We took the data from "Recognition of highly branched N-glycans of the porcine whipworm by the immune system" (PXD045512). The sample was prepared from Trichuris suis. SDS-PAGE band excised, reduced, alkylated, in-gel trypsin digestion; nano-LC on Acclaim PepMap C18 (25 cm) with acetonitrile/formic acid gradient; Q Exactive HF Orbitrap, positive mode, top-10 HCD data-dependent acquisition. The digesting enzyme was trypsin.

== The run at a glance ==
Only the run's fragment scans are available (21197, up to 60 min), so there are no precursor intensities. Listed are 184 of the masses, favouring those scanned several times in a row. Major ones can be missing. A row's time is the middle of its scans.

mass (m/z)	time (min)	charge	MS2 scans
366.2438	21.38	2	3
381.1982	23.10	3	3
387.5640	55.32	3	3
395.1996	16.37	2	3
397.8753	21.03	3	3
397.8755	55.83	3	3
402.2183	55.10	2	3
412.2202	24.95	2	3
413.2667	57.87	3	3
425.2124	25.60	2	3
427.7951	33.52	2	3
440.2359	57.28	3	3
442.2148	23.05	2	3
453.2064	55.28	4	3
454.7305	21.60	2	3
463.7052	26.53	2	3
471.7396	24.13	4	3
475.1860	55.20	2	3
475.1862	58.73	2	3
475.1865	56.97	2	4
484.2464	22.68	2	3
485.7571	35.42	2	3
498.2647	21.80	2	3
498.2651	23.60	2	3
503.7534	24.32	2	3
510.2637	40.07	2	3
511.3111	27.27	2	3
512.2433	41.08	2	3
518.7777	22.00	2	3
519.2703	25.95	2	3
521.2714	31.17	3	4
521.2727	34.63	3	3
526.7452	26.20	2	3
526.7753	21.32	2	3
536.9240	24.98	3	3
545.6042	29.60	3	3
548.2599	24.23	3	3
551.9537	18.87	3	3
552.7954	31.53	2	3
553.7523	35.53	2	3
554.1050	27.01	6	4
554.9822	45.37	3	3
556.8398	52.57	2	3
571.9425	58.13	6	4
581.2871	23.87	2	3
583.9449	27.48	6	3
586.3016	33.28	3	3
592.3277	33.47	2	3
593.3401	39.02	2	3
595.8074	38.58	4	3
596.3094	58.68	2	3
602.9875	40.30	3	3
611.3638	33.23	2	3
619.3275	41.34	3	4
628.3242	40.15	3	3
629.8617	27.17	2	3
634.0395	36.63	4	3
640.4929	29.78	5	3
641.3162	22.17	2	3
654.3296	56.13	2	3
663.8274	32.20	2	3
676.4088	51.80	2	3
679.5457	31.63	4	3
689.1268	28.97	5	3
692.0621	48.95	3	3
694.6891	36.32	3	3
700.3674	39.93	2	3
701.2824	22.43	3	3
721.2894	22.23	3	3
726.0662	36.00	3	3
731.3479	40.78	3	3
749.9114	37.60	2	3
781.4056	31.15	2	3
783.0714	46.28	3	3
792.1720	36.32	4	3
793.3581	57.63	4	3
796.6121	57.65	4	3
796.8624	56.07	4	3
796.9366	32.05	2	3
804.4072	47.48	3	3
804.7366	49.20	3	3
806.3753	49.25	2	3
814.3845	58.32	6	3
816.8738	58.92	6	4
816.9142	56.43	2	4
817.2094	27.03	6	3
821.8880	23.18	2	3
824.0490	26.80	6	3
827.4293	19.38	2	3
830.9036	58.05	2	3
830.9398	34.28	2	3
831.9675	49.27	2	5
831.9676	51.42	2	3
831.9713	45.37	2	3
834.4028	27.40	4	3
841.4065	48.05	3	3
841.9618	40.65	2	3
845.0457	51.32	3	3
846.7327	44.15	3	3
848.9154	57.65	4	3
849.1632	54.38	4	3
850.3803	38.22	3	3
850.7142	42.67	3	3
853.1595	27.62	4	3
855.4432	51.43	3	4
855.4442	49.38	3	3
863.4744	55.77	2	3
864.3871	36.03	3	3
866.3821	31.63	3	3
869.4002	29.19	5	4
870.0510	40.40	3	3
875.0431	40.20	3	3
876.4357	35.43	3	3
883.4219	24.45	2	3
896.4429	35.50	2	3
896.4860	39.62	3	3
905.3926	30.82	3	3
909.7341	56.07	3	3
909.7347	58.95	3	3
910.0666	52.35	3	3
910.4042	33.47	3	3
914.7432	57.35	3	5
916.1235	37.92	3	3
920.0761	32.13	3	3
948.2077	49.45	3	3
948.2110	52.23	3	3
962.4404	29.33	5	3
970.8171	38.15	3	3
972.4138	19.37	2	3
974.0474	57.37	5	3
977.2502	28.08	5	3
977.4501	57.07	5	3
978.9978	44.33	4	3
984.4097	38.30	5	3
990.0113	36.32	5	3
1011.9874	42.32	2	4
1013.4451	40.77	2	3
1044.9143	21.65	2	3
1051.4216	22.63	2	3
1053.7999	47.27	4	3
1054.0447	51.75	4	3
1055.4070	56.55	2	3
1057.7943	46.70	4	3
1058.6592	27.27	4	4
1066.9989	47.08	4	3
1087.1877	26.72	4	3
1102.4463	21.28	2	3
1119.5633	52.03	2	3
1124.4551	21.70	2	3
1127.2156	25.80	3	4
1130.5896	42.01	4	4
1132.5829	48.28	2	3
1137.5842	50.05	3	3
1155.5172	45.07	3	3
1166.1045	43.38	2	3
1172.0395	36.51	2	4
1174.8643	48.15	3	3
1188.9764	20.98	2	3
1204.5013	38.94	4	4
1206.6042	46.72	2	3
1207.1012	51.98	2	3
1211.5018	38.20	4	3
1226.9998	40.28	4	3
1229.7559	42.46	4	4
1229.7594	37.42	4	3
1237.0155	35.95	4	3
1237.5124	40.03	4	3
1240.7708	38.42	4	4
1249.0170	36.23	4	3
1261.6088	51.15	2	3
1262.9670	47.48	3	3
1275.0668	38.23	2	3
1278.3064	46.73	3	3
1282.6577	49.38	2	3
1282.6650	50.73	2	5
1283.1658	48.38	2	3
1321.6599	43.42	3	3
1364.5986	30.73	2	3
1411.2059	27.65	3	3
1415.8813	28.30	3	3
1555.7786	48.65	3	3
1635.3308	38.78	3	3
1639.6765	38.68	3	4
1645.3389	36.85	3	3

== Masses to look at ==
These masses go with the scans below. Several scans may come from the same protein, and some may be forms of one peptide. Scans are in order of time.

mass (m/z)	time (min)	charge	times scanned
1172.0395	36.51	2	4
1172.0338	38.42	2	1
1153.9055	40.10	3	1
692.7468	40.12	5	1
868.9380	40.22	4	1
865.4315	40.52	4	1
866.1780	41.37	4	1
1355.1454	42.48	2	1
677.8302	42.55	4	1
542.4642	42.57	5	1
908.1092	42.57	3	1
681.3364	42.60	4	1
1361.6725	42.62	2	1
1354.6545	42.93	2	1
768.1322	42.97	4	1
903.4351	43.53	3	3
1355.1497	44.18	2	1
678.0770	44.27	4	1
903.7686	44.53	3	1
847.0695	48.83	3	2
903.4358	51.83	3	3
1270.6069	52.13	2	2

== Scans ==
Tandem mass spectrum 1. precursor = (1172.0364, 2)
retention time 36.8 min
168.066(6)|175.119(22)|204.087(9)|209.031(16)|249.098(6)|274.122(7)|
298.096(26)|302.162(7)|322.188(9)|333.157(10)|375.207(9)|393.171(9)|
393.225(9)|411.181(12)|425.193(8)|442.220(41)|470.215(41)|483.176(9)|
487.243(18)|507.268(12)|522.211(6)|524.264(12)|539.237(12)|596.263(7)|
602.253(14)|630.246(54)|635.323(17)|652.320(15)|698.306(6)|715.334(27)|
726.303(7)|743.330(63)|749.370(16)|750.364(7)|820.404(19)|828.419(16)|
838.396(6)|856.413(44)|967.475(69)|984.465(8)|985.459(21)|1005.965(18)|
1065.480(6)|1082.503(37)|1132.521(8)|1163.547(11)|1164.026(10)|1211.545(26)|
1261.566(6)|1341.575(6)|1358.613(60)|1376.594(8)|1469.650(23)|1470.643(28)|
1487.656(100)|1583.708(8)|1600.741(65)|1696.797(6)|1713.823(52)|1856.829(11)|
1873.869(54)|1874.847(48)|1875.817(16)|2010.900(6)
Peptide candidates:
1) FGQHC(cam)LIQ(deam)FEDFANQNAFR: near certain
Source protein: Malic enzyme (M514_03287, A0A085NL52)
Peak labels: 175.119 [y1]; 274.122 [C(cam)L internal]; 298.096 [HC(cam) internal]; 322.188 [y2]; 333.157 [b3]; 393.225 [y3]; 411.181 [HC(cam)L internal]; 442.220 [a4]; 470.215 [b4]; 483.176 [GQHC(cam) internal]; 507.268 [y4]; 524.264 [HC(cam)LI internal]; 539.237 [QHC(cam)L internal]; 602.253 [a5]; 630.246 [b5]; 635.323 [y5]; 715.334 [a6]; 726.303 [b6-NH3]; 743.330 [b6]; 749.370 [y6]; 820.404 [y7]; 828.419 [a7]; 838.396 [b7-H2O]; 856.413 [b7]; 967.475 [y8]; 985.459 [b8]; 1005.965 [y16 2+]; 1065.480 [y9-NH3]; 1082.503 [y9]; 1132.521 [b9]; 1211.545 [y10]; 1261.566 [b10]; 1358.613 [y11]; 1376.594 [b11]; 1469.650 [y12-H2O]; 1470.643 [y12-H2O 13C]; 1487.656 [y12]; 1583.708 [y13-NH3]; 1600.741 [y13]; 1696.797 [y14-NH3]; 1713.823 [y14]; 1856.829 [y15-NH3]; 1873.869 [y15]; 2010.900 [y16]

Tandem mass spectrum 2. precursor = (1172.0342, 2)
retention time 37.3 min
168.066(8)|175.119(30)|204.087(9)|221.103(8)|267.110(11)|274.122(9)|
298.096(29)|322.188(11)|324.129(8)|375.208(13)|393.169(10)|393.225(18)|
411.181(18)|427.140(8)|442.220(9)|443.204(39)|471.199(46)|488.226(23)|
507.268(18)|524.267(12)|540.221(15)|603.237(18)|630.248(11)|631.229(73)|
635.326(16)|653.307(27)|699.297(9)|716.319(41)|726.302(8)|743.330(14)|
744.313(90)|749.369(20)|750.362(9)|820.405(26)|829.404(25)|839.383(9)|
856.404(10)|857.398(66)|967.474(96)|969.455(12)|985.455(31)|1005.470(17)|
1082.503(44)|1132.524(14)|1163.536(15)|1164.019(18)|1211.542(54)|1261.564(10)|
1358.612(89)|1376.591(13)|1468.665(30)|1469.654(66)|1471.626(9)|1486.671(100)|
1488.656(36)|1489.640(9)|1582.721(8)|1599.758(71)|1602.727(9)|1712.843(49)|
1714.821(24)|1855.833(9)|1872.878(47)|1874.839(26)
Same precursor as scan 1. A modification may sit on another residue here, which would move the fragments between the two sites. Shared peaks include that scan's y4, y5, y6, y7, y8, y9, y10 and y11.
Peptide candidates:
1) FGQ(deam)HC(cam)LIQFEDFANQNAFR: very likely
Source protein: Malic enzyme (M514_03287, A0A085NL52)
Peak labels: 175.119 [y1]; 267.110 [Q(deam)H internal]; 274.122 [C(cam)L internal]; 298.096 [HC(cam) internal]; 322.188 [y2]; 324.129 [GQ(deam)H internal]; 393.225 [y3]; 411.181 [HC(cam)L internal]; 427.140 [Q(deam)HC(cam) internal]; 443.204 [a4]; 471.199 [b4]; 507.268 [y4]; 524.267 [HC(cam)LI internal]; 540.221 [Q(deam)HC(cam)L internal]; 603.237 [a5]; 631.229 [b5]; 635.326 [y5]; 716.319 [a6]; 726.302 [b6-H2O]; 744.313 [b6]; 749.369 [y6]; 820.405 [y7]; 829.404 [a7]; 839.383 [b7-H2O]; 857.398 [b7]; 967.474 [y8]; 985.455 [b8]; 1005.470 [y16 2+]; 1082.503 [y9]; 1132.524 [b9]; 1211.542 [y10]; 1261.564 [b10]; 1358.612 [y11]; 1376.591 [b11]; 1468.665 [y12-H2O]; 1469.654 [y12-NH3]; 1486.671 [y12]; 1582.721 [y13-NH3]; 1599.758 [y13]; 1712.843 [y14]; 1855.833 [y15-NH3]; 1872.878 [y15]

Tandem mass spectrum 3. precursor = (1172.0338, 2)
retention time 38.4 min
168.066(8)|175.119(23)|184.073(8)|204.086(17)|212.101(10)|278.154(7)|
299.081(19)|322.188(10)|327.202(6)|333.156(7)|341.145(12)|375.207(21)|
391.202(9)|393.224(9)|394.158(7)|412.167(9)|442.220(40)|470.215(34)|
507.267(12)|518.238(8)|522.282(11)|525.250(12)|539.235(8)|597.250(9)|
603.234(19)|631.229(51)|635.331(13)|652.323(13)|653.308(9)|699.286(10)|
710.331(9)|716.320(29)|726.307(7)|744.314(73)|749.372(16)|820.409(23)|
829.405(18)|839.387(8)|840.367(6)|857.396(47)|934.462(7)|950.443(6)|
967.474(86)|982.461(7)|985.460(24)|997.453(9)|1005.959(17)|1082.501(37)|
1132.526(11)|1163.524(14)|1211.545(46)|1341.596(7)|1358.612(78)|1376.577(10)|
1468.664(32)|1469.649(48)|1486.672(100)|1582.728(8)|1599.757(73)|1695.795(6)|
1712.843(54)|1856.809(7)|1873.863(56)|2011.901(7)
Peptide candidates: not identified

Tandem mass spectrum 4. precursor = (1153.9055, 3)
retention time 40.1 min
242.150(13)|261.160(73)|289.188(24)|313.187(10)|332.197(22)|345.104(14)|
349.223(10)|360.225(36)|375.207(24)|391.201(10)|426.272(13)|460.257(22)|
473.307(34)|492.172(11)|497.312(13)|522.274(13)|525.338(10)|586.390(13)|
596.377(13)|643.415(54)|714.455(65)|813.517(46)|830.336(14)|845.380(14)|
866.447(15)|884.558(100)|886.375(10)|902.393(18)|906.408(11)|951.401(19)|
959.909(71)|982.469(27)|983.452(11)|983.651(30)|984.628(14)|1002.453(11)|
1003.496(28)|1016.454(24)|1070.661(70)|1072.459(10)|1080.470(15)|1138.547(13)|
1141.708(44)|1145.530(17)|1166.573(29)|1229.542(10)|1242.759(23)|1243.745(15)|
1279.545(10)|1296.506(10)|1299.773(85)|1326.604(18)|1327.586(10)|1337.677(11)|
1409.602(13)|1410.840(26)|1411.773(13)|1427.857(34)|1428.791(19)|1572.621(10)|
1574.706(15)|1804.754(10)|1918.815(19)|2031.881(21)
Peptide candidates:
1) FLAQYKDHYC(cam)TFNDDIQGTASVAVAGLLAAAK isolated at M+1: very likely
Source protein: Malic enzyme (M514_03287, A0A085NL52)
Peak labels: 242.150 [IQ internal]; 261.160 [b2]; 289.188 [y3]; 313.187 [LAQ internal]; 332.197 [b3]; 345.104 [NDD internal]; 360.225 [y4]; 460.257 [b4]; 473.307 [y5]; 492.172 [FNDD internal]; 586.390 [y6]; 643.415 [y7]; 714.455 [y8]; 813.517 [y9]; 866.447 [b7]; 884.558 [y10]; 902.393 [b14 2+]; 951.401 [b15-NH3 2+]; 959.909 [b15 2+]; 1003.496 [b8]; 1016.454 [b16 2+]; 1070.661 [y12]; 1080.470 [b17 2+]; 1138.547 [y23-NH3 2+]; 1141.708 [y13]; 1166.573 [b9]; 1229.542 [b21-H2O 2+]; 1242.759 [y14]; 1279.545 [b22-NH3 2+]; 1299.773 [y15]; 1326.604 [b10]; 1574.706 [b12]; 1918.815 [b15]; 2031.881 [b16]

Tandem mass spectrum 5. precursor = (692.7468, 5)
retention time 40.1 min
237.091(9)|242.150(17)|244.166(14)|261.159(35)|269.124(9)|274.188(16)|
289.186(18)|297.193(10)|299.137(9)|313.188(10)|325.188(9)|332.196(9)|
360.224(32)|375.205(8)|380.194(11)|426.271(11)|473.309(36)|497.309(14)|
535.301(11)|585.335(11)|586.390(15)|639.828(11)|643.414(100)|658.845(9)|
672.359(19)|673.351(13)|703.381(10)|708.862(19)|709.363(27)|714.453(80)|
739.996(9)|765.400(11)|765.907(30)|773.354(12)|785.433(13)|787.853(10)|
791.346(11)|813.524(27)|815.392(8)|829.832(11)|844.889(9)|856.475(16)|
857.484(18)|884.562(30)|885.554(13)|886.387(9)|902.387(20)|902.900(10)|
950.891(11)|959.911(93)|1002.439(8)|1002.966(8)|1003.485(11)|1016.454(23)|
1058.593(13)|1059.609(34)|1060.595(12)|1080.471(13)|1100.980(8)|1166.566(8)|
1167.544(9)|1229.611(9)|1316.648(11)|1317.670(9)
Peptide candidates:
1) FLAQYKDHYC(cam)TFNDDIQGTASVAVAGLLAAAK isolated at M+1: near certain
Source protein: Malic enzyme (M514_03287, A0A085NL52)
Peak labels: 242.150 [IQ internal]; 261.159 [b2]; 289.186 [y3]; 313.188 [LAQ internal]; 332.196 [b3]; 360.224 [y4]; 473.309 [y5]; 586.390 [y6]; 643.414 [y7]; 714.453 [y8]; 773.354 [b19 3+]; 787.853 [b12 2+]; 813.524 [y9]; 844.889 [b13 2+]; 884.562 [y10]; 902.387 [b14 2+]; 950.891 [b15-H2O 2+]; 959.911 [b15 2+]; 1003.485 [b8]; 1016.454 [b16 2+]; 1080.471 [b17 2+]; 1166.566 [b9]

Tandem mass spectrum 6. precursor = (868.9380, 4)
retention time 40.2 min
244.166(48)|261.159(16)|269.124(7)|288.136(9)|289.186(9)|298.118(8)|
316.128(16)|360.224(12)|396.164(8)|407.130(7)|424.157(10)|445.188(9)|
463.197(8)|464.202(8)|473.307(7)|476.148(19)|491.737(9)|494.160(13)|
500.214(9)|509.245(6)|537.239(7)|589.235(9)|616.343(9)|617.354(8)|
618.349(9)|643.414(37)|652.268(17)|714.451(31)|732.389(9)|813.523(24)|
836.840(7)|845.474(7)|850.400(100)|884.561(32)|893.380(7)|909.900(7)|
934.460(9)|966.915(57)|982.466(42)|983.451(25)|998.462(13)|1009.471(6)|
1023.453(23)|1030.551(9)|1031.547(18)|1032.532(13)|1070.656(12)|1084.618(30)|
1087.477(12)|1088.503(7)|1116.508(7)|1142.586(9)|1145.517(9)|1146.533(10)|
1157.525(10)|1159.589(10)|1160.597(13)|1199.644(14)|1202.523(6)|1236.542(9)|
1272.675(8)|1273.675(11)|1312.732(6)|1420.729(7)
Peptide candidates:
1) FLAQYK(me)DHYC(cam)TFNDDIQGTASVAVAGLLAAAK: long shot
2) FLAQYKDHYC(cam)TFNDD(me)IQGTASVAVAGLLAAAK: long shot
3) FLAQYKD(me)HYC(cam)TFNDDIQGTASVAVAGLLAAAK: long shot
4) FLAQYKDHYC(cam)TFND(me)DIQGTASVAVAGLLAAAK: long shot
The doubt is over which residue is modified.
Source protein: Malic enzyme (M514_03287, A0A085NL52), if the peptide is right
Peak labels (top candidate): 261.159 [b2]; 289.186 [y3]; 360.224 [y4]; 473.307 [y5]; 643.414 [y7]; 714.451 [y8]; 813.523 [y9]; 884.561 [y10]; 966.915 [b15 2+]; 1023.453 [b16 2+]; 1070.656 [y12]; 1087.477 [b17 2+]; 1157.525 [b19-H2O 2+]; 1236.542 [b21-H2O 2+]

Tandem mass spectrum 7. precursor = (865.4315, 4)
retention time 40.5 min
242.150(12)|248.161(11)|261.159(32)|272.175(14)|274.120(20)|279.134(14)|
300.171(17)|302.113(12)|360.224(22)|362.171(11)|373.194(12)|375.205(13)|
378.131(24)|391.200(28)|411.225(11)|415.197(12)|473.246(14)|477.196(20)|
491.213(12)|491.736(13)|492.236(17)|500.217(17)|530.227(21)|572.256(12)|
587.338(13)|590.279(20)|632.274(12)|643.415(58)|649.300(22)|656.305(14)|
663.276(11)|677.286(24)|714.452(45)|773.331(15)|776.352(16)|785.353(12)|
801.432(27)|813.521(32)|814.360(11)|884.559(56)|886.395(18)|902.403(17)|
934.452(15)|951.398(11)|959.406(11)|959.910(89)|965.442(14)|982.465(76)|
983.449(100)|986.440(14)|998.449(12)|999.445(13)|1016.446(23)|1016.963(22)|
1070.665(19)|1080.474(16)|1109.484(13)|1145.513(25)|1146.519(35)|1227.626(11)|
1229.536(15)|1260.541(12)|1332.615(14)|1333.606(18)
Peptide candidates:
1) FLAQYKDHYC(cam)TFNDDIQGTASVAVAGLLAAAK: very likely
Source protein: Malic enzyme (M514_03287, A0A085NL52)
Peak labels: 242.150 [AVA internal]; 261.159 [b2]; 360.224 [y4]; 643.415 [y7]; 714.452 [y8]; 773.331 [b19 3+]; 813.521 [y9]; 884.559 [y10]; 902.403 [b14 2+]; 951.398 [b15-NH3 2+]; 959.910 [b15 2+]; 1016.446 [b16 2+]; 1070.665 [y12]; 1080.474 [b17 2+]; 1229.536 [b21-H2O 2+]

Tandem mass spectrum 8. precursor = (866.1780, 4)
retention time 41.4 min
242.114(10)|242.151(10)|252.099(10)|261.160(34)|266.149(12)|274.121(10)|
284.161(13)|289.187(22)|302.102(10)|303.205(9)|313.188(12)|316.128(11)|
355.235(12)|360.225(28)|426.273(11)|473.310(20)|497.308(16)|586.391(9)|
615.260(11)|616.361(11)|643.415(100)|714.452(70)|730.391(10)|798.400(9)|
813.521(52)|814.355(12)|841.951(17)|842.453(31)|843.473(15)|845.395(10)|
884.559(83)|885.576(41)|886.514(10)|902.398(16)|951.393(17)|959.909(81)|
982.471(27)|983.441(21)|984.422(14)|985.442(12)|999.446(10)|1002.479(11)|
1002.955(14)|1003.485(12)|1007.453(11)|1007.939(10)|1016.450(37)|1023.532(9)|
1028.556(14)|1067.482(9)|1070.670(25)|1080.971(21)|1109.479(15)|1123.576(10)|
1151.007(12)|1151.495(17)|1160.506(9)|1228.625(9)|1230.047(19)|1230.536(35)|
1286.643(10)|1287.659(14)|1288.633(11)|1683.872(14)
Peptide candidates:
1) FLAQYKDHYC(cam)TFNDDIQ(deam)GTASVAVAGLLAAAK isolated at M+2: very likely
Source protein: Malic enzyme (M514_03287, A0A085NL52)
Peak labels: 242.151 [AVA internal]; 261.160 [b2]; 289.187 [y3]; 313.188 [LAQ internal]; 355.235 [AGLL internal]; 360.225 [y4]; 473.310 [y5]; 586.391 [y6]; 643.415 [y7]; 714.452 [y8]; 813.521 [y9]; 884.559 [y10]; 902.398 [b14 2+]; 951.393 [b15-NH3 2+]; 959.909 [b15 2+]; 1007.453 [b16-H2O 2+]; 1007.939 [b16-NH3 2+]; 1016.450 [b16 2+]; 1080.971 [b17 2+]; 1109.479 [b18 2+]; 1151.007 [b19-H2O 2+]; 1151.495 [b19-NH3 2+]; 1230.047 [b21-H2O 2+]; 1230.536 [b21-NH3 2+]; 1288.633 [y25-H2O 2+]

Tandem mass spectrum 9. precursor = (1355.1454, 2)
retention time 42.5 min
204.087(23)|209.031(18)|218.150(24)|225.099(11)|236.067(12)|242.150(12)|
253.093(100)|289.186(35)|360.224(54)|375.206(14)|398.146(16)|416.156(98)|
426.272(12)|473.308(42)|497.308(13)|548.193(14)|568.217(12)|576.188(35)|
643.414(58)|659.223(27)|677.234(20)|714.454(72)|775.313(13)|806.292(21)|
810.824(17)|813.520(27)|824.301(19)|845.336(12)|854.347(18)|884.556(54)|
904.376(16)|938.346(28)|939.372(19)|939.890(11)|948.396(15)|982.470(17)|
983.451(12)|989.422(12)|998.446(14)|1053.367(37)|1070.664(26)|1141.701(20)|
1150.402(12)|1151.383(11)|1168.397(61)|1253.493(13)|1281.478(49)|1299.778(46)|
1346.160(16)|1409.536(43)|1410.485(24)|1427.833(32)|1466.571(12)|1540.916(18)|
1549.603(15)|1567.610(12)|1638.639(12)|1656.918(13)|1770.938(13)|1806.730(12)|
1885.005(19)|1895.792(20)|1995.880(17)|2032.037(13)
Peptide candidates:
1) DHYC(cam)TFNDDIQGTASVAVAGLLAAAK isolated at M+1: near certain
Source protein: Malic enzyme (M514_03287, A0A085NL52)
Peak labels: 218.150 [y2]; 225.099 [a2]; 242.150 [IQ internal]; 253.093 [b2]; 289.186 [y3]; 360.224 [y4]; 398.146 [b3-H2O]; 416.156 [b3]; 473.308 [y5]; 548.193 [a4]; 576.188 [b4]; 643.414 [y7]; 659.223 [b5-H2O]; 677.234 [b5]; 714.454 [y8]; 775.313 [b13-H2O 2+]; 806.292 [b6-H2O]; 810.824 [b14-H2O 2+]; 813.520 [y9]; 824.301 [b6]; 854.347 [b15-H2O 2+]; 884.556 [y10]; 904.376 [b16-NH3 2+]; 938.346 [b7]; 939.890 [b17-NH3 2+]; 948.396 [b17 2+]; 989.422 [b18-NH3 2+]; 1053.367 [b8]; 1070.664 [y12]; 1141.701 [y13]; 1150.402 [b9-H2O]; 1151.383 [b9-NH3]; 1168.397 [b9]; 1253.493 [a10]; 1281.478 [b10]; 1299.778 [y15]; 1346.160 [p-NH3 2+]; 1409.536 [b11]; 1427.833 [y16]; 1466.571 [b12]; 1540.916 [y17]; 1549.603 [b13-H2O]; 1567.610 [b13]; 1638.639 [b14]; 1770.938 [y19]; 1806.730 [b16-H2O]; 1885.005 [y20]; 1895.792 [b17]; 2032.037 [y21]

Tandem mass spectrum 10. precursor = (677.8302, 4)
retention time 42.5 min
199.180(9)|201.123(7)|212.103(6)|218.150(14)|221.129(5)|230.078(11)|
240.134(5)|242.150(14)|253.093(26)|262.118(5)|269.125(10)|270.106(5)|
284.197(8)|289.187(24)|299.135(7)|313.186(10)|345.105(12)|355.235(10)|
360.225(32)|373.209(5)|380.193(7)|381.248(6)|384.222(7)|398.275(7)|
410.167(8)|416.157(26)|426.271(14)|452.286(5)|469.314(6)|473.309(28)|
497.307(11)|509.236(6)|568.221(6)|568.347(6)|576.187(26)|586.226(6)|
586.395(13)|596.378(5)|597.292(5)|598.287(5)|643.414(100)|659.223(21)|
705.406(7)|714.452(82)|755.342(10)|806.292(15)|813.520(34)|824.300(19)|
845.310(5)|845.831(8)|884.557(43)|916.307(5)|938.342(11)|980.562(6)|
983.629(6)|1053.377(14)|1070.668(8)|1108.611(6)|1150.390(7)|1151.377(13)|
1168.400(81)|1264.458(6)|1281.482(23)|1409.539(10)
Against scan 7, the neutral mass is about 750.41 Da lighter. Recurring here: scan 7's y4, y7, y8, y9 and y10.
Peptide candidates:
1) DHYC(cam)TFNDDIQGTASVAVAGLLAAAK: near certain
Source protein: Malic enzyme (M514_03287, A0A085NL52)
Peak labels: 201.123 [y2-NH3]; 218.150 [y2]; 230.078 [ND internal]; 242.150 [IQ internal]; 253.093 [b2]; 262.118 [FN internal]; 284.197 [GLL internal]; 289.187 [y3]; 345.105 [NDD internal]; 355.235 [AGLL internal]; 360.225 [y4]; 416.157 [b3]; 473.309 [y5]; 576.187 [b4]; 586.395 [y6]; 643.414 [y7]; 659.223 [b5-H2O]; 705.406 [y16-H2O 2+]; 714.452 [y8]; 806.292 [b6-H2O]; 813.520 [y9]; 824.300 [b6]; 884.557 [y10]; 938.342 [b7]; 983.629 [y11]; 1053.377 [b8]; 1150.390 [b9-H2O]; 1151.377 [b9-NH3]; 1168.400 [b9]; 1264.458 [b10-NH3]; 1281.482 [b10]; 1409.539 [b11]

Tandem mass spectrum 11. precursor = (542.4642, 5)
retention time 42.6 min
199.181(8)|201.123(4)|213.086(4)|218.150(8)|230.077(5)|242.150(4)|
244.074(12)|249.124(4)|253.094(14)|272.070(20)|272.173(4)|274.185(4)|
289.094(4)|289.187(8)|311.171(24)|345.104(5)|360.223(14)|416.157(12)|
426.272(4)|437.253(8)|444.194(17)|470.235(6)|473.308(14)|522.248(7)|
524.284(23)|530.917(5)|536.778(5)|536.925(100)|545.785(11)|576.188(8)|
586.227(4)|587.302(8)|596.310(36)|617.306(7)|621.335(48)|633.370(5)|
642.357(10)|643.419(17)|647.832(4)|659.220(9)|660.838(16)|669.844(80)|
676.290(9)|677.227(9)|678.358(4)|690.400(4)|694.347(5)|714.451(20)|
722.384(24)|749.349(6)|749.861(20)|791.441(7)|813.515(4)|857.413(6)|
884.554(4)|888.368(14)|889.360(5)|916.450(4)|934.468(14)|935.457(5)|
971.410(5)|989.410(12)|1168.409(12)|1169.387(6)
Same neutral mass as scan 10, in a different charge state and at about the same time. Shared peaks include that scan's y2, y3, y4, y5, y7, y8, y9 and y10.
Peptide candidates:
1) DHYC(cam)TFNDDIQGTASVAVAGLLAAAK: near certain
Source protein: Malic enzyme (M514_03287, A0A085NL52)
Peak labels: 201.123 [y2-NH3]; 218.150 [y2]; 242.150 [AVA internal]; 253.094 [b2]; 289.187 [y3]; 345.104 [NDD internal]; 360.223 [y4]; 416.157 [b3]; 473.308 [y5]; 576.188 [b4]; 643.419 [y7]; 659.220 [b5-H2O]; 714.451 [y8]; 813.515 [y9]; 884.554 [y10]; 989.410 [b18-NH3 2+]; 1168.409 [b9]

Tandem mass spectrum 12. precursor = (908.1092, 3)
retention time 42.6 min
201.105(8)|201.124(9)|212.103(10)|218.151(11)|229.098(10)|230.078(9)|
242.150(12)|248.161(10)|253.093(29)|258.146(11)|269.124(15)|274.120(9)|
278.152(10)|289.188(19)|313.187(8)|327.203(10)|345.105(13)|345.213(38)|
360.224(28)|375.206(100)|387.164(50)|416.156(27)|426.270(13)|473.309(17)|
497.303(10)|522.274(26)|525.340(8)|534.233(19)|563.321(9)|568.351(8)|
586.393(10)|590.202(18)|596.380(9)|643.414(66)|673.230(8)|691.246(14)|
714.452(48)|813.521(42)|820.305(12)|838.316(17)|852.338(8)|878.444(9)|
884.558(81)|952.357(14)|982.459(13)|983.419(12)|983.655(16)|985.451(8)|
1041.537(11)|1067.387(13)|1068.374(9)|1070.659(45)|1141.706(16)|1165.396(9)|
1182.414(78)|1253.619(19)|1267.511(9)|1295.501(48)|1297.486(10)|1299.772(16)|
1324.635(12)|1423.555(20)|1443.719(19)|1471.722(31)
Relative to scan 10, this peptide measures about 14.01 Da heavier. Recurring here: that scan's y3, y4, y5, y6, y7, y8, y9 and y10. Moved by the same mass: scan 10's b4 to 590.202, b6 to 838.316, b7 to 952.357, b8 to 1067.387, b9 to 1182.414.
Peptide candidates:
1) DHYC(pam)TFNDDIQGTASVAVAGLLAAAK: very likely
Source protein: Malic enzyme (M514_03287, A0A085NL52)
Peak labels: 201.124 [y2-NH3]; 218.151 [y2]; 230.078 [ND internal]; 242.150 [IQ internal]; 253.093 [b2]; 258.146 [ASV internal]; 289.188 [y3]; 327.203 [LAAA internal]; 345.105 [NDD internal]; 360.224 [y4]; 416.156 [b3]; 473.309 [y5]; 586.393 [y6]; 590.202 [b4]; 643.414 [y7]; 691.246 [b5]; 714.452 [y8]; 813.521 [y9]; 820.305 [b6-H2O]; 838.316 [b6]; 884.558 [y10]; 952.357 [b7]; 1067.387 [b8]; 1070.659 [y12]; 1141.706 [y13]; 1165.396 [b9-NH3]; 1182.414 [b9]; 1267.511 [a10]; 1295.501 [b10]; 1299.772 [y15]; 1423.555 [b11]

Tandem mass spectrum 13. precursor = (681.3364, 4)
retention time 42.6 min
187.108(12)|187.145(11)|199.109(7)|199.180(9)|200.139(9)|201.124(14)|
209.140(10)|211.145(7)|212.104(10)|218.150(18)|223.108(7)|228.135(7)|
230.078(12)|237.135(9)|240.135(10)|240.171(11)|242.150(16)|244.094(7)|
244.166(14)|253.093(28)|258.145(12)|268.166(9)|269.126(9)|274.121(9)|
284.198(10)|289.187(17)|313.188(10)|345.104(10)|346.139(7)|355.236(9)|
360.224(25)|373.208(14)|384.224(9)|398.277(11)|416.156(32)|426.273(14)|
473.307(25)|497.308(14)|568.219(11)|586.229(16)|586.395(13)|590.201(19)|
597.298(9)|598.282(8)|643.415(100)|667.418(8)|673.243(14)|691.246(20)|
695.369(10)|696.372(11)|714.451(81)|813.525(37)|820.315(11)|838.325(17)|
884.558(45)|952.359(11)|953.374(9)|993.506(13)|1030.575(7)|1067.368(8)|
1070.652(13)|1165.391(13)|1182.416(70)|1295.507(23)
Same neutral mass as scan 12, in a different charge state and at about the same time. Recurring here: scan 12's y4, y5, y6, y7, y8, y9, y10 and y12.
Peptide candidates:
1) DHYC(pam)TFNDDIQGTASVAVAGLLAAAK: very likely
Source protein: Malic enzyme (M514_03287, A0A085NL52)
Peak labels: 187.108 [SV internal]; 200.139 [y2-H2O]; 201.124 [y2-NH3]; 218.150 [y2]; 228.135 [VAG internal]; 230.078 [ND internal]; 240.135 [ASV-H2O internal]; 242.150 [IQ internal]; 253.093 [b2]; 258.145 [ASV internal]; 284.198 [GLL internal]; 289.187 [y3]; 345.104 [NDD internal]; 355.236 [AGLL internal]; 360.224 [y4]; 416.156 [b3]; 473.307 [y5]; 586.229 [YC(pam)TF internal]; 586.395 [y6]; 590.201 [b4]; 643.415 [y7]; 673.243 [b5-H2O]; 691.246 [b5]; 714.451 [y8]; 813.525 [y9]; 820.315 [b6-H2O]; 838.325 [b6]; 884.558 [y10]; 952.359 [b7]; 1067.368 [b8]; 1070.652 [y12]; 1165.391 [b9-NH3]; 1182.416 [b9]; 1295.507 [b10]

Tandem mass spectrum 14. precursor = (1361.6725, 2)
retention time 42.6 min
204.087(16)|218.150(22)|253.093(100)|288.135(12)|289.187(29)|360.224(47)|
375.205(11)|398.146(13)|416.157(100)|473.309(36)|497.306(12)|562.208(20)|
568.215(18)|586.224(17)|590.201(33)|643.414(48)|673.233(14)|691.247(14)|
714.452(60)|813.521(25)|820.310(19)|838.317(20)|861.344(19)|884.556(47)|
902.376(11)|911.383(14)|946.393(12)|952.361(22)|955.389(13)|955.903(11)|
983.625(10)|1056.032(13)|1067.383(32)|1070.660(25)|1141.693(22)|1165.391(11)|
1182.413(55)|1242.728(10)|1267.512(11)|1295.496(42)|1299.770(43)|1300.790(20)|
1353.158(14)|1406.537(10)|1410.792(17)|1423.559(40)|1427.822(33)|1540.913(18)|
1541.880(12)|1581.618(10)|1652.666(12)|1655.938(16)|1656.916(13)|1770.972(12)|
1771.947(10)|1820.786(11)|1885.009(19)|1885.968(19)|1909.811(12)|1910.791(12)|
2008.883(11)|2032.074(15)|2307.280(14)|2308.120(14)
The same neutral mass as scan 13, in a different charge state and at about the same time. Recurring here: scan 13's y3, y4, y5, y7, y8, y9, y10 and y12.
Peptide candidates:
1) DHYC(pam)TFNDDIQGTASVAVAGLLAAAK: very likely
Source protein: Malic enzyme (M514_03287, A0A085NL52)
Peak labels: 218.150 [y2]; 253.093 [b2]; 289.187 [y3]; 360.224 [y4]; 398.146 [b3-H2O]; 416.157 [b3]; 473.309 [y5]; 562.208 [a4]; 590.201 [b4]; 643.414 [y7]; 673.233 [b5-H2O]; 691.247 [b5]; 714.452 [y8]; 813.521 [y9]; 820.310 [b6-H2O]; 838.317 [b6]; 861.344 [b15-H2O 2+]; 884.556 [y10]; 911.383 [b16-NH3 2+]; 946.393 [b17-H2O 2+]; 952.361 [b7]; 983.625 [y11]; 1067.383 [b8]; 1070.660 [y12]; 1141.693 [y13]; 1165.391 [b9-NH3]; 1182.413 [b9]; 1242.728 [y14]; 1267.512 [a10]; 1295.496 [b10]; 1299.770 [y15]; 1353.158 [p-NH3 2+]; 1406.537 [b11-NH3]; 1410.792 [y16-NH3]; 1423.559 [b11]; 1427.822 [y16]; 1540.913 [y17]; 1581.618 [b13]; 1652.666 [b14]; 1655.938 [y18]; 1770.972 [y19]; 1885.009 [y20]; 1909.811 [b17]; 2008.883 [b18]; 2032.074 [y21]

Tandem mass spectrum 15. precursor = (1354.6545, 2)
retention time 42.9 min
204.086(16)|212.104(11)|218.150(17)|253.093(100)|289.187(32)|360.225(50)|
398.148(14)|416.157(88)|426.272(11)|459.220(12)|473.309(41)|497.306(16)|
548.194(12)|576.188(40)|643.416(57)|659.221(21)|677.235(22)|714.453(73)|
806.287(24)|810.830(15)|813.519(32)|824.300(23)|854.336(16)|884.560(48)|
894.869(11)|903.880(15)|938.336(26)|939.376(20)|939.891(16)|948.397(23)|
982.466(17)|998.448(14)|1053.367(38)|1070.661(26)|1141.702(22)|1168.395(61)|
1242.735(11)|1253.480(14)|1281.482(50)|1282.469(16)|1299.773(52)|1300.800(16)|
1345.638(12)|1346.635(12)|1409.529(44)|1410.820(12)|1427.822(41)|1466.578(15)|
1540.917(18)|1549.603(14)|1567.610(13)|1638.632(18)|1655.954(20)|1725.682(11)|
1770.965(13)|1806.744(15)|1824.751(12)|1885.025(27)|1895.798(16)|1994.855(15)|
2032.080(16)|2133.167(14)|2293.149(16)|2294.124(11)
The same neutral mass as scan 10, at another charge and at about the same time. Recurring here: scan 10's y2, y3, y4, y5, y7, y8, y9 and y10.
Peptide candidates:
1) DHYC(cam)TFNDDIQGTASVAVAGLLAAAK: near certain
Source protein: Malic enzyme (M514_03287, A0A085NL52)
Peak labels: 218.150 [y2]; 253.093 [b2]; 289.187 [y3]; 360.225 [y4]; 398.148 [b3-H2O]; 416.157 [b3]; 473.309 [y5]; 548.194 [a4]; 576.188 [b4]; 643.416 [y7]; 659.221 [b5-H2O]; 677.235 [b5]; 714.453 [y8]; 806.287 [b6-H2O]; 810.830 [b14-H2O 2+]; 813.519 [y9]; 824.300 [b6]; 854.336 [b15-H2O 2+]; 884.560 [y10]; 903.880 [b16-H2O 2+]; 938.336 [b7]; 939.891 [b17-NH3 2+]; 948.397 [b17 2+]; 1053.367 [b8]; 1070.661 [y12]; 1141.702 [y13]; 1168.395 [b9]; 1242.735 [y14]; 1281.482 [b10]; 1299.773 [y15]; 1345.638 [p-H2O 2+]; 1409.529 [b11]; 1427.822 [y16]; 1466.578 [b12]; 1540.917 [y17]; 1549.603 [b13-H2O]; 1567.610 [b13]; 1638.632 [b14]; 1655.954 [y18]; 1725.682 [b15]; 1770.965 [y19]; 1806.744 [b16-H2O]; 1824.751 [b16]; 1885.025 [y20]; 1895.798 [b17]; 1994.855 [b18]; 2032.080 [y21]; 2293.149 [y23]

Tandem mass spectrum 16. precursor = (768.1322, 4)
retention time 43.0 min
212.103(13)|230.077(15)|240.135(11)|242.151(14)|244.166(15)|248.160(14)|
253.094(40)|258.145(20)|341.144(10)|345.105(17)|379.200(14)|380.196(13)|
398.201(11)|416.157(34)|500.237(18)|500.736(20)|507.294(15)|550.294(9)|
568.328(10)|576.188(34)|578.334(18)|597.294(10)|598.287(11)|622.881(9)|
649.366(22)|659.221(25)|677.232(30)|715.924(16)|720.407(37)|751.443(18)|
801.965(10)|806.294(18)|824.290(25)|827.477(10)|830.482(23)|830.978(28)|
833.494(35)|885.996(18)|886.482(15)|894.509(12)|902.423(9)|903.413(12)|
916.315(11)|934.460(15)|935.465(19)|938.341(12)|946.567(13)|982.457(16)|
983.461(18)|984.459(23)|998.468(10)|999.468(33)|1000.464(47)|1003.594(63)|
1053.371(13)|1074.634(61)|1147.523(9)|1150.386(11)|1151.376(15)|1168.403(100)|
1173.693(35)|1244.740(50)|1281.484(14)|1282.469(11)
Peptide candidates:
1) DHYC(cam)TFNDDIQGTASVAVAGLLAAAKMTK isolated at M+1: near certain
Source protein: Malic enzyme (M514_03287, A0A085NL52)
Peak labels: 230.077 [ND internal]; 240.135 [ASV-H2O internal]; 242.151 [IQ internal]; 248.160 [y2]; 253.094 [b2]; 258.145 [ASV internal]; 345.105 [NDD internal]; 379.200 [y3]; 416.157 [b3]; 507.294 [y4]; 576.188 [b4]; 578.334 [y5]; 622.881 [y13 2+]; 649.366 [y6]; 659.221 [b5-H2O]; 677.232 [b5]; 715.924 [y15 2+]; 720.407 [y7]; 751.443 [y16 2+]; 801.965 [y17 2+]; 806.294 [b6-H2O]; 824.290 [b6]; 830.482 [y18 2+]; 830.978 [y18 2+ 13C]; 833.494 [y8]; 885.996 [y19-NH3 2+]; 894.509 [y19 2+]; 938.341 [b7]; 946.567 [y9]; 1003.594 [y10]; 1053.371 [b8]; 1074.634 [y11]; 1150.386 [b9-H2O]; 1151.376 [b9-NH3]; 1168.403 [b9]; 1173.693 [y12]; 1244.740 [y13]; 1281.484 [b10]

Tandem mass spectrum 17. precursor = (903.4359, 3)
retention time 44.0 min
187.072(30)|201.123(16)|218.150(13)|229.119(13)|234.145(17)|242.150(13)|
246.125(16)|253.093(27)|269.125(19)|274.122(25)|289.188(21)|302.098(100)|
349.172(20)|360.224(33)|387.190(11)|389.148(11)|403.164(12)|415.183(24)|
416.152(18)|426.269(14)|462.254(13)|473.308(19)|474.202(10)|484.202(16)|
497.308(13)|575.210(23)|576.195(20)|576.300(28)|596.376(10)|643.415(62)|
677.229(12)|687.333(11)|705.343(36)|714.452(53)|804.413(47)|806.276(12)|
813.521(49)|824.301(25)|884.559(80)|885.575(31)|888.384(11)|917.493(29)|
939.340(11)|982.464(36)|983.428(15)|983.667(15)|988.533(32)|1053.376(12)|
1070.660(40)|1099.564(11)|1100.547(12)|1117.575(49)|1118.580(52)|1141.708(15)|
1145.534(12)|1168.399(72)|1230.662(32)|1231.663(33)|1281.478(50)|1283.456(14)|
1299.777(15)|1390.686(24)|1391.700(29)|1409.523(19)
The same neutral mass as scan 11, in a different charge state. Shared peaks include that scan's y2, y3, y4, y5, y7, y8, y9 and y10.
Peptide candidates:
1) DHYC(cam)TFNDDIQGTASVAVAGLLAAAK: near certain
Source protein: Malic enzyme (M514_03287, A0A085NL52)
Peak labels: 201.123 [y2-NH3]; 218.150 [y2]; 229.119 [DI internal]; 242.150 [IQ internal]; 253.093 [b2]; 289.188 [y3]; 360.224 [y4]; 416.152 [b3]; 473.308 [y5]; 576.195 [b4]; 643.415 [y7]; 677.229 [b5]; 714.452 [y8]; 813.521 [y9]; 824.301 [b6]; 884.559 [y10]; 1053.376 [b8]; 1070.660 [y12]; 1141.708 [y13]; 1168.399 [b9]; 1281.478 [b10]; 1299.777 [y15]; 1409.523 [b11]

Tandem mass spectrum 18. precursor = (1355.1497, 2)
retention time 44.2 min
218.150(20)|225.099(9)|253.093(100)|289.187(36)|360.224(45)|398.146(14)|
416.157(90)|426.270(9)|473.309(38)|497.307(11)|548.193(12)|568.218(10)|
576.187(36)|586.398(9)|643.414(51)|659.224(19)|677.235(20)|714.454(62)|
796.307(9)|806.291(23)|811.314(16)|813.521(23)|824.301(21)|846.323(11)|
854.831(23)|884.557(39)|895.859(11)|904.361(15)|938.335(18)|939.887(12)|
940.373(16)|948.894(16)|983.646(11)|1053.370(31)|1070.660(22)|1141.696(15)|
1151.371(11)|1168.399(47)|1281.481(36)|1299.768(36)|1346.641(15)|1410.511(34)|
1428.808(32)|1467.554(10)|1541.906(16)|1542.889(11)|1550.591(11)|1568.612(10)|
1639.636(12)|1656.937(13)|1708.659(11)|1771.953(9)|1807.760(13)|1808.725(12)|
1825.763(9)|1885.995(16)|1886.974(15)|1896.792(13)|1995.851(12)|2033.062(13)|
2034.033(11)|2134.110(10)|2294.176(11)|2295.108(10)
Relative to scan 15, the neutral mass is about 0.99 Da heavier. The peaks in common include scan 15's y5, y7, y8, y9, y10, y12, y13 and y15. Shifted by that mass: scan 15's b11 to 1410.511, b12 to 1467.554, b13 to 1568.612, b14 to 1639.636, b16 to 1825.763.
Peptide candidates:
1) DHYC(cam)TFNDDIQ(deam)GTASVAVAGLLAAAK: near certain
Source protein: Malic enzyme (M514_03287, A0A085NL52)
Peak labels: 218.150 [y2]; 225.099 [a2]; 253.093 [b2]; 289.187 [y3]; 360.224 [y4]; 398.146 [b3-H2O]; 416.157 [b3]; 473.309 [y5]; 548.193 [a4]; 576.187 [b4]; 586.398 [y6]; 643.414 [y7]; 659.224 [b5-H2O]; 677.235 [b5]; 714.454 [y8]; 796.307 [a6]; 806.291 [b6-H2O]; 811.314 [b14-H2O 2+]; 813.521 [y9]; 824.301 [b6]; 854.831 [b15-H2O 2+]; 884.557 [y10]; 904.361 [b16-H2O 2+]; 938.335 [b7]; 939.887 [b17-H2O 2+]; 940.373 [b17-NH3 2+]; 948.894 [b17 2+]; 1053.370 [b8]; 1070.660 [y12]; 1141.696 [y13]; 1151.371 [b9-NH3]; 1168.399 [b9]; 1281.481 [b10]; 1299.768 [y15]; 1346.641 [p-NH3 2+]; 1410.511 [b11]; 1428.808 [y16]; 1467.554 [b12]; 1541.906 [y17]; 1550.591 [b13-H2O]; 1568.612 [b13]; 1639.636 [b14]; 1656.937 [y18]; 1708.659 [b15-H2O]; 1771.953 [y19]; 1808.725 [b16-NH3]; 1825.763 [b16]; 1885.995 [y20]; 1896.792 [b17]; 1995.851 [b18]; 2033.062 [y21]; 2134.110 [y22]

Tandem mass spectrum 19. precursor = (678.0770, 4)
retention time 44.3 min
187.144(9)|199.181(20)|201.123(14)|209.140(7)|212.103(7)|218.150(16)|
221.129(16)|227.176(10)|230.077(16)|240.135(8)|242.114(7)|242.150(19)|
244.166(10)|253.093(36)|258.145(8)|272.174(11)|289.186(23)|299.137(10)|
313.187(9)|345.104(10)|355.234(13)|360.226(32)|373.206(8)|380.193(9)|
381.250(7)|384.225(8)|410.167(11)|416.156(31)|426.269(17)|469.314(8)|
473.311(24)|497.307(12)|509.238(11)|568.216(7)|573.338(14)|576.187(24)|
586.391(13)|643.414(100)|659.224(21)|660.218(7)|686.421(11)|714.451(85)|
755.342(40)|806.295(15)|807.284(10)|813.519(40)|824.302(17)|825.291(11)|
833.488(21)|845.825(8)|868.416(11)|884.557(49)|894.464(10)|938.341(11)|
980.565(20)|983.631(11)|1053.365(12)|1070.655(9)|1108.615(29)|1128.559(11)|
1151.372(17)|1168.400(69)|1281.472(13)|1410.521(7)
The same neutral mass as scan 18, in a different charge state and at about the same time. The peaks in common include that scan's y4, y5, y6, y7, y8, y9, y10 and y12.
Peptide candidates:
1) DHYC(cam)TFNDDIQ(deam)GTASVAVAGLLAAAK: toss-up
2) DHYC(cam)TFNDDIQGTASVAVAGLLAAAK isolated at M+1: long shot
The 1 Da shift has two readings: isotope or deamidation.
Source protein: Malic enzyme (M514_03287, A0A085NL52)
Peak labels (top candidate): 199.181 [LL-CO internal]; 201.123 [y2-NH3]; 218.150 [y2]; 227.176 [LL internal]; 230.077 [ND internal]; 240.135 [ASV-H2O internal]; 242.150 [AVA internal]; 253.093 [b2]; 258.145 [ASV internal]; 289.186 [y3]; 345.104 [NDD internal]; 355.234 [AGLL internal]; 360.226 [y4]; 416.156 [b3]; 473.311 [y5]; 576.187 [b4]; 586.391 [y6]; 643.414 [y7]; 659.224 [b5-H2O]; 714.451 [y8]; 806.295 [b6-H2O]; 813.519 [y9]; 824.302 [b6]; 884.557 [y10]; 938.341 [b7]; 983.631 [y11]; 1053.365 [b8]; 1070.655 [y12]; 1151.372 [b9-NH3]; 1168.400 [b9]; 1281.472 [b10]; 1410.521 [b11]

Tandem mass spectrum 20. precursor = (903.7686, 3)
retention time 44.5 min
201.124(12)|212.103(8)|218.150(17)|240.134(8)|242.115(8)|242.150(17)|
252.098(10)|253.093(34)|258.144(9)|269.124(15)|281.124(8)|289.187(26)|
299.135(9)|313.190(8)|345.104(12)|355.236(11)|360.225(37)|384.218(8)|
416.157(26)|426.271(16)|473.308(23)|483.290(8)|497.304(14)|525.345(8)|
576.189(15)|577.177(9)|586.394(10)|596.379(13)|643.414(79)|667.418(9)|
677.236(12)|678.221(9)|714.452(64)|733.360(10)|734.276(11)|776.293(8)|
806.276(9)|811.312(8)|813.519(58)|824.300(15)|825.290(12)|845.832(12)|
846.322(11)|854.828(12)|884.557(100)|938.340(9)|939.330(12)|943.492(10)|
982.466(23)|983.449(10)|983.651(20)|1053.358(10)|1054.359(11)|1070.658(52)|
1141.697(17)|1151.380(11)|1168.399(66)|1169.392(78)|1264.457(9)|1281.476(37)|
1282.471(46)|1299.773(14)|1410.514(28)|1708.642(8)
The same neutral mass as scan 18, in a different charge state and at about the same time. A modification may sit on another residue here, which would move the fragments between the two sites. The peaks in common include that scan's y6, y7, y8, y9, y10, y12, y13 and y15.
Peptide candidates:
1) DHYC(cam)TFN(deam)DDIQGTASVAVAGLLAAAK: very likely
Source protein: Malic enzyme (M514_03287, A0A085NL52)
Peak labels: 201.124 [y2-NH3]; 218.150 [y2]; 240.134 [ASV-H2O internal]; 242.150 [IQ internal]; 253.093 [b2]; 258.144 [ASV internal]; 289.187 [y3]; 355.236 [AGLL internal]; 360.225 [y4]; 416.157 [b3]; 473.308 [y5]; 576.189 [b4]; 586.394 [y6]; 643.414 [y7]; 677.236 [b5]; 714.452 [y8]; 734.276 [b12 2+]; 776.293 [b13-NH3 2+]; 811.312 [b14-H2O 2+]; 813.519 [y9]; 824.300 [b6]; 854.828 [b15-H2O 2+]; 884.557 [y10]; 939.330 [b7]; 943.492 [y20 2+]; 1054.359 [b8]; 1070.658 [y12]; 1141.697 [y13]; 1151.380 [b9-H2O]; 1169.392 [b9]; 1264.457 [b10-H2O]; 1282.471 [b10]; 1299.773 [y15]; 1708.642 [b15-H2O]

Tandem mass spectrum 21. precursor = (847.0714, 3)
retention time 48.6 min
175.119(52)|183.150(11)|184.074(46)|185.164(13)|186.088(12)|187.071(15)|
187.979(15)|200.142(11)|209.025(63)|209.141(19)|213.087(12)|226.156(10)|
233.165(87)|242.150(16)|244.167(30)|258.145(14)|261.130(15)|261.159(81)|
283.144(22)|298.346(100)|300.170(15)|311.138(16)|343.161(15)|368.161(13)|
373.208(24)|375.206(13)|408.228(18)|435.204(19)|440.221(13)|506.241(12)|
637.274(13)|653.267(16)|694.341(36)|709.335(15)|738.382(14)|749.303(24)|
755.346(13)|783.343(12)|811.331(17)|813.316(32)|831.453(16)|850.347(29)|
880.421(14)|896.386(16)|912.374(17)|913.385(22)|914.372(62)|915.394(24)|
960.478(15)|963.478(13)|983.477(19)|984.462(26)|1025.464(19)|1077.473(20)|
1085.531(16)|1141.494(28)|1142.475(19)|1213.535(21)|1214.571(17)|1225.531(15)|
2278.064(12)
Peptide candidates:
1) FLFYGAGEASIGIANLTC(cam)M(ox)AMER isolated at M+1: very likely
Source protein: Malic enzyme (M514_03287, A0A085NL52)
Peak labels: 175.119 [y1]; 186.088 [GAG internal]; 233.165 [a2]; 242.150 [GIA internal]; 258.145 [SIG internal]; 261.159 [b2]; 368.161 [FYG internal]; 408.228 [b3]; 435.204 [y3]; 506.241 [y4]; 653.267 [y5]; 813.316 [y6]; 984.462 [y19 2+]; 1025.464 [b10-H2O]; 1141.494 [y9]; 2278.064 [y21]

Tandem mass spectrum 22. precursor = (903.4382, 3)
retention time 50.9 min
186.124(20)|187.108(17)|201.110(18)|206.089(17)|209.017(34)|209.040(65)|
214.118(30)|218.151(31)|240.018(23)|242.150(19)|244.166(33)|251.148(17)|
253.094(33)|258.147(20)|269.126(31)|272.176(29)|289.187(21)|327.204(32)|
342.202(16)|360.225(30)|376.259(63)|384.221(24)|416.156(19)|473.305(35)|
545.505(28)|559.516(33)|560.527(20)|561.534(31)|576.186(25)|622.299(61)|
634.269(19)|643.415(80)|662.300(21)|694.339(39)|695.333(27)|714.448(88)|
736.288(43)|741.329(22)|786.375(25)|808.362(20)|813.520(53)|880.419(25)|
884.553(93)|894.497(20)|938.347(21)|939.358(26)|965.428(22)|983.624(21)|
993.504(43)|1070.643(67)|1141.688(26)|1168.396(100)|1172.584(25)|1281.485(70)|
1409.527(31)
Same neutral mass as scan 10, at another charge, but 8 min later. Shared peaks include that scan's y3, y4, y5, y7, y8, y9, y10 and y11.
Peptide candidates:
1) DHYC(cam)TFNDDIQGTASVAVAGLLAAAK: near certain
Source protein: Malic enzyme (M514_03287, A0A085NL52)
Peak labels: 187.108 [SV internal]; 214.118 [AAA internal]; 218.151 [y2]; 242.150 [IQ internal]; 253.094 [b2]; 258.147 [ASV internal]; 289.187 [y3]; 327.204 [LAAA internal]; 360.225 [y4]; 416.156 [b3]; 473.305 [y5]; 576.186 [b4]; 643.415 [y7]; 714.448 [y8]; 813.520 [y9]; 884.553 [y10]; 938.347 [b7]; 983.624 [y11]; 1070.643 [y12]; 1141.688 [y13]; 1168.396 [b9]; 1281.485 [b10]; 1409.527 [b11]

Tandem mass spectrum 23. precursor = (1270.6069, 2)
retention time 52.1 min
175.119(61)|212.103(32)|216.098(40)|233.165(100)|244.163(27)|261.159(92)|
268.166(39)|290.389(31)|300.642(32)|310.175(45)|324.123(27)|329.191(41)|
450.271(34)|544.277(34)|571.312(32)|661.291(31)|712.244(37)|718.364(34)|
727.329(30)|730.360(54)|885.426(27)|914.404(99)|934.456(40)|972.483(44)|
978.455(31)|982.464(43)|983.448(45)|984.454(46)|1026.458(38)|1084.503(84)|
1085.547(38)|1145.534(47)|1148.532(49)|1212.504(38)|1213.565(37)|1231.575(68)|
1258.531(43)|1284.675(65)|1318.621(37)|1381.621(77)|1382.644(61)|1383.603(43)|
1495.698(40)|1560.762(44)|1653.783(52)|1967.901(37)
Peptide candidates:
1) FLFYGAGEASIGIANLTC(cam)M(ox)AMER isolated at M+2: toss-up
2) FLFYGAGEASIGIANLTC(cam)MAM(ox)ER isolated at M+2: long shot
The doubt is over which residue is modified.
Source protein: Malic enzyme (M514_03287, A0A085NL52)
Peak labels (top candidate): 175.119 [y1]; 233.165 [a2]; 261.159 [b2]; 885.426 [b8]; 984.454 [y19 2+]; 1212.504 [y10]; 1213.565 [b12]; 1318.621 [y12-CH4SO]; 1382.644 [y12]; 1495.698 [y13]; 1653.783 [y15]; 1967.901 [y19]

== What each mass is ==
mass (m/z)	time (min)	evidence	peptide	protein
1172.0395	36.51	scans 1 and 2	FGQHC(cam)LIQ(deam)FEDFANQNAFR	Malic enzyme (A0A085NL52)
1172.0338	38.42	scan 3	not assigned	-
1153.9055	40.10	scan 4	FLAQYKDHYC(cam)TFNDDIQGTASVAVAGLLAAAK isolated at M+1	Malic enzyme (A0A085NL52)
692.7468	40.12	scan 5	FLAQYKDHYC(cam)TFNDDIQGTASVAVAGLLAAAK isolated at M+1	Malic enzyme (A0A085NL52)
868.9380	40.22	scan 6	FLAQYK(me)DHYC(cam)TFNDDIQGTASVAVAGLLAAAK (only a guess)	Malic enzyme (A0A085NL52), if the peptide is right
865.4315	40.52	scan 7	FLAQYKDHYC(cam)TFNDDIQGTASVAVAGLLAAAK	Malic enzyme (A0A085NL52)
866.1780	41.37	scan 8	FLAQYKDHYC(cam)TFNDDIQ(deam)GTASVAVAGLLAAAK isolated at M+2	Malic enzyme (A0A085NL52)
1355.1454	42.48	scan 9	DHYC(cam)TFNDDIQGTASVAVAGLLAAAK isolated at M+1	Malic enzyme (A0A085NL52)
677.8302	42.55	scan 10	DHYC(cam)TFNDDIQGTASVAVAGLLAAAK	Malic enzyme (A0A085NL52)
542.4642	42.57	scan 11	DHYC(cam)TFNDDIQGTASVAVAGLLAAAK	Malic enzyme (A0A085NL52)
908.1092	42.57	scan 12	DHYC(pam)TFNDDIQGTASVAVAGLLAAAK	Malic enzyme (A0A085NL52)
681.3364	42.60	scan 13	DHYC(pam)TFNDDIQGTASVAVAGLLAAAK	Malic enzyme (A0A085NL52)
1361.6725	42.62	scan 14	DHYC(pam)TFNDDIQGTASVAVAGLLAAAK	Malic enzyme (A0A085NL52)
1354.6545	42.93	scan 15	DHYC(cam)TFNDDIQGTASVAVAGLLAAAK	Malic enzyme (A0A085NL52)
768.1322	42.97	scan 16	DHYC(cam)TFNDDIQGTASVAVAGLLAAAKMTK isolated at M+1	Malic enzyme (A0A085NL52)
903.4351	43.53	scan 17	DHYC(cam)TFNDDIQGTASVAVAGLLAAAK	Malic enzyme (A0A085NL52)
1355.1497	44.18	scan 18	DHYC(cam)TFNDDIQ(deam)GTASVAVAGLLAAAK	Malic enzyme (A0A085NL52)
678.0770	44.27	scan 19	DHYC(cam)TFNDDIQ(deam)GTASVAVAGLLAAAK (uncertain)	Malic enzyme (A0A085NL52)
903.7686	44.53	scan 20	DHYC(cam)TFN(deam)DDIQGTASVAVAGLLAAAK	Malic enzyme (A0A085NL52)
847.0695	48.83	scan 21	FLFYGAGEASIGIANLTC(cam)M(ox)AMER isolated at M+1	Malic enzyme (A0A085NL52)
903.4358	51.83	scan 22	DHYC(cam)TFNDDIQGTASVAVAGLLAAAK	Malic enzyme (A0A085NL52)
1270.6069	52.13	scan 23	FLFYGAGEASIGIANLTC(cam)M(ox)AMER isolated at M+2 (site uncertain)	Malic enzyme (A0A085NL52)

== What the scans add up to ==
- Scans 1, 2, 4, 5, 7, 8, 9, 10, 11, 12, 13, 14, 15, 16, 17, 18, 19, 20, 21, 22 and 23: 5 peptides of Malic enzyme (M514_03287, A0A085NL52). These scans cover residues 265-318 and 326-348 of its 591 residues. Scan 6 may belong here too.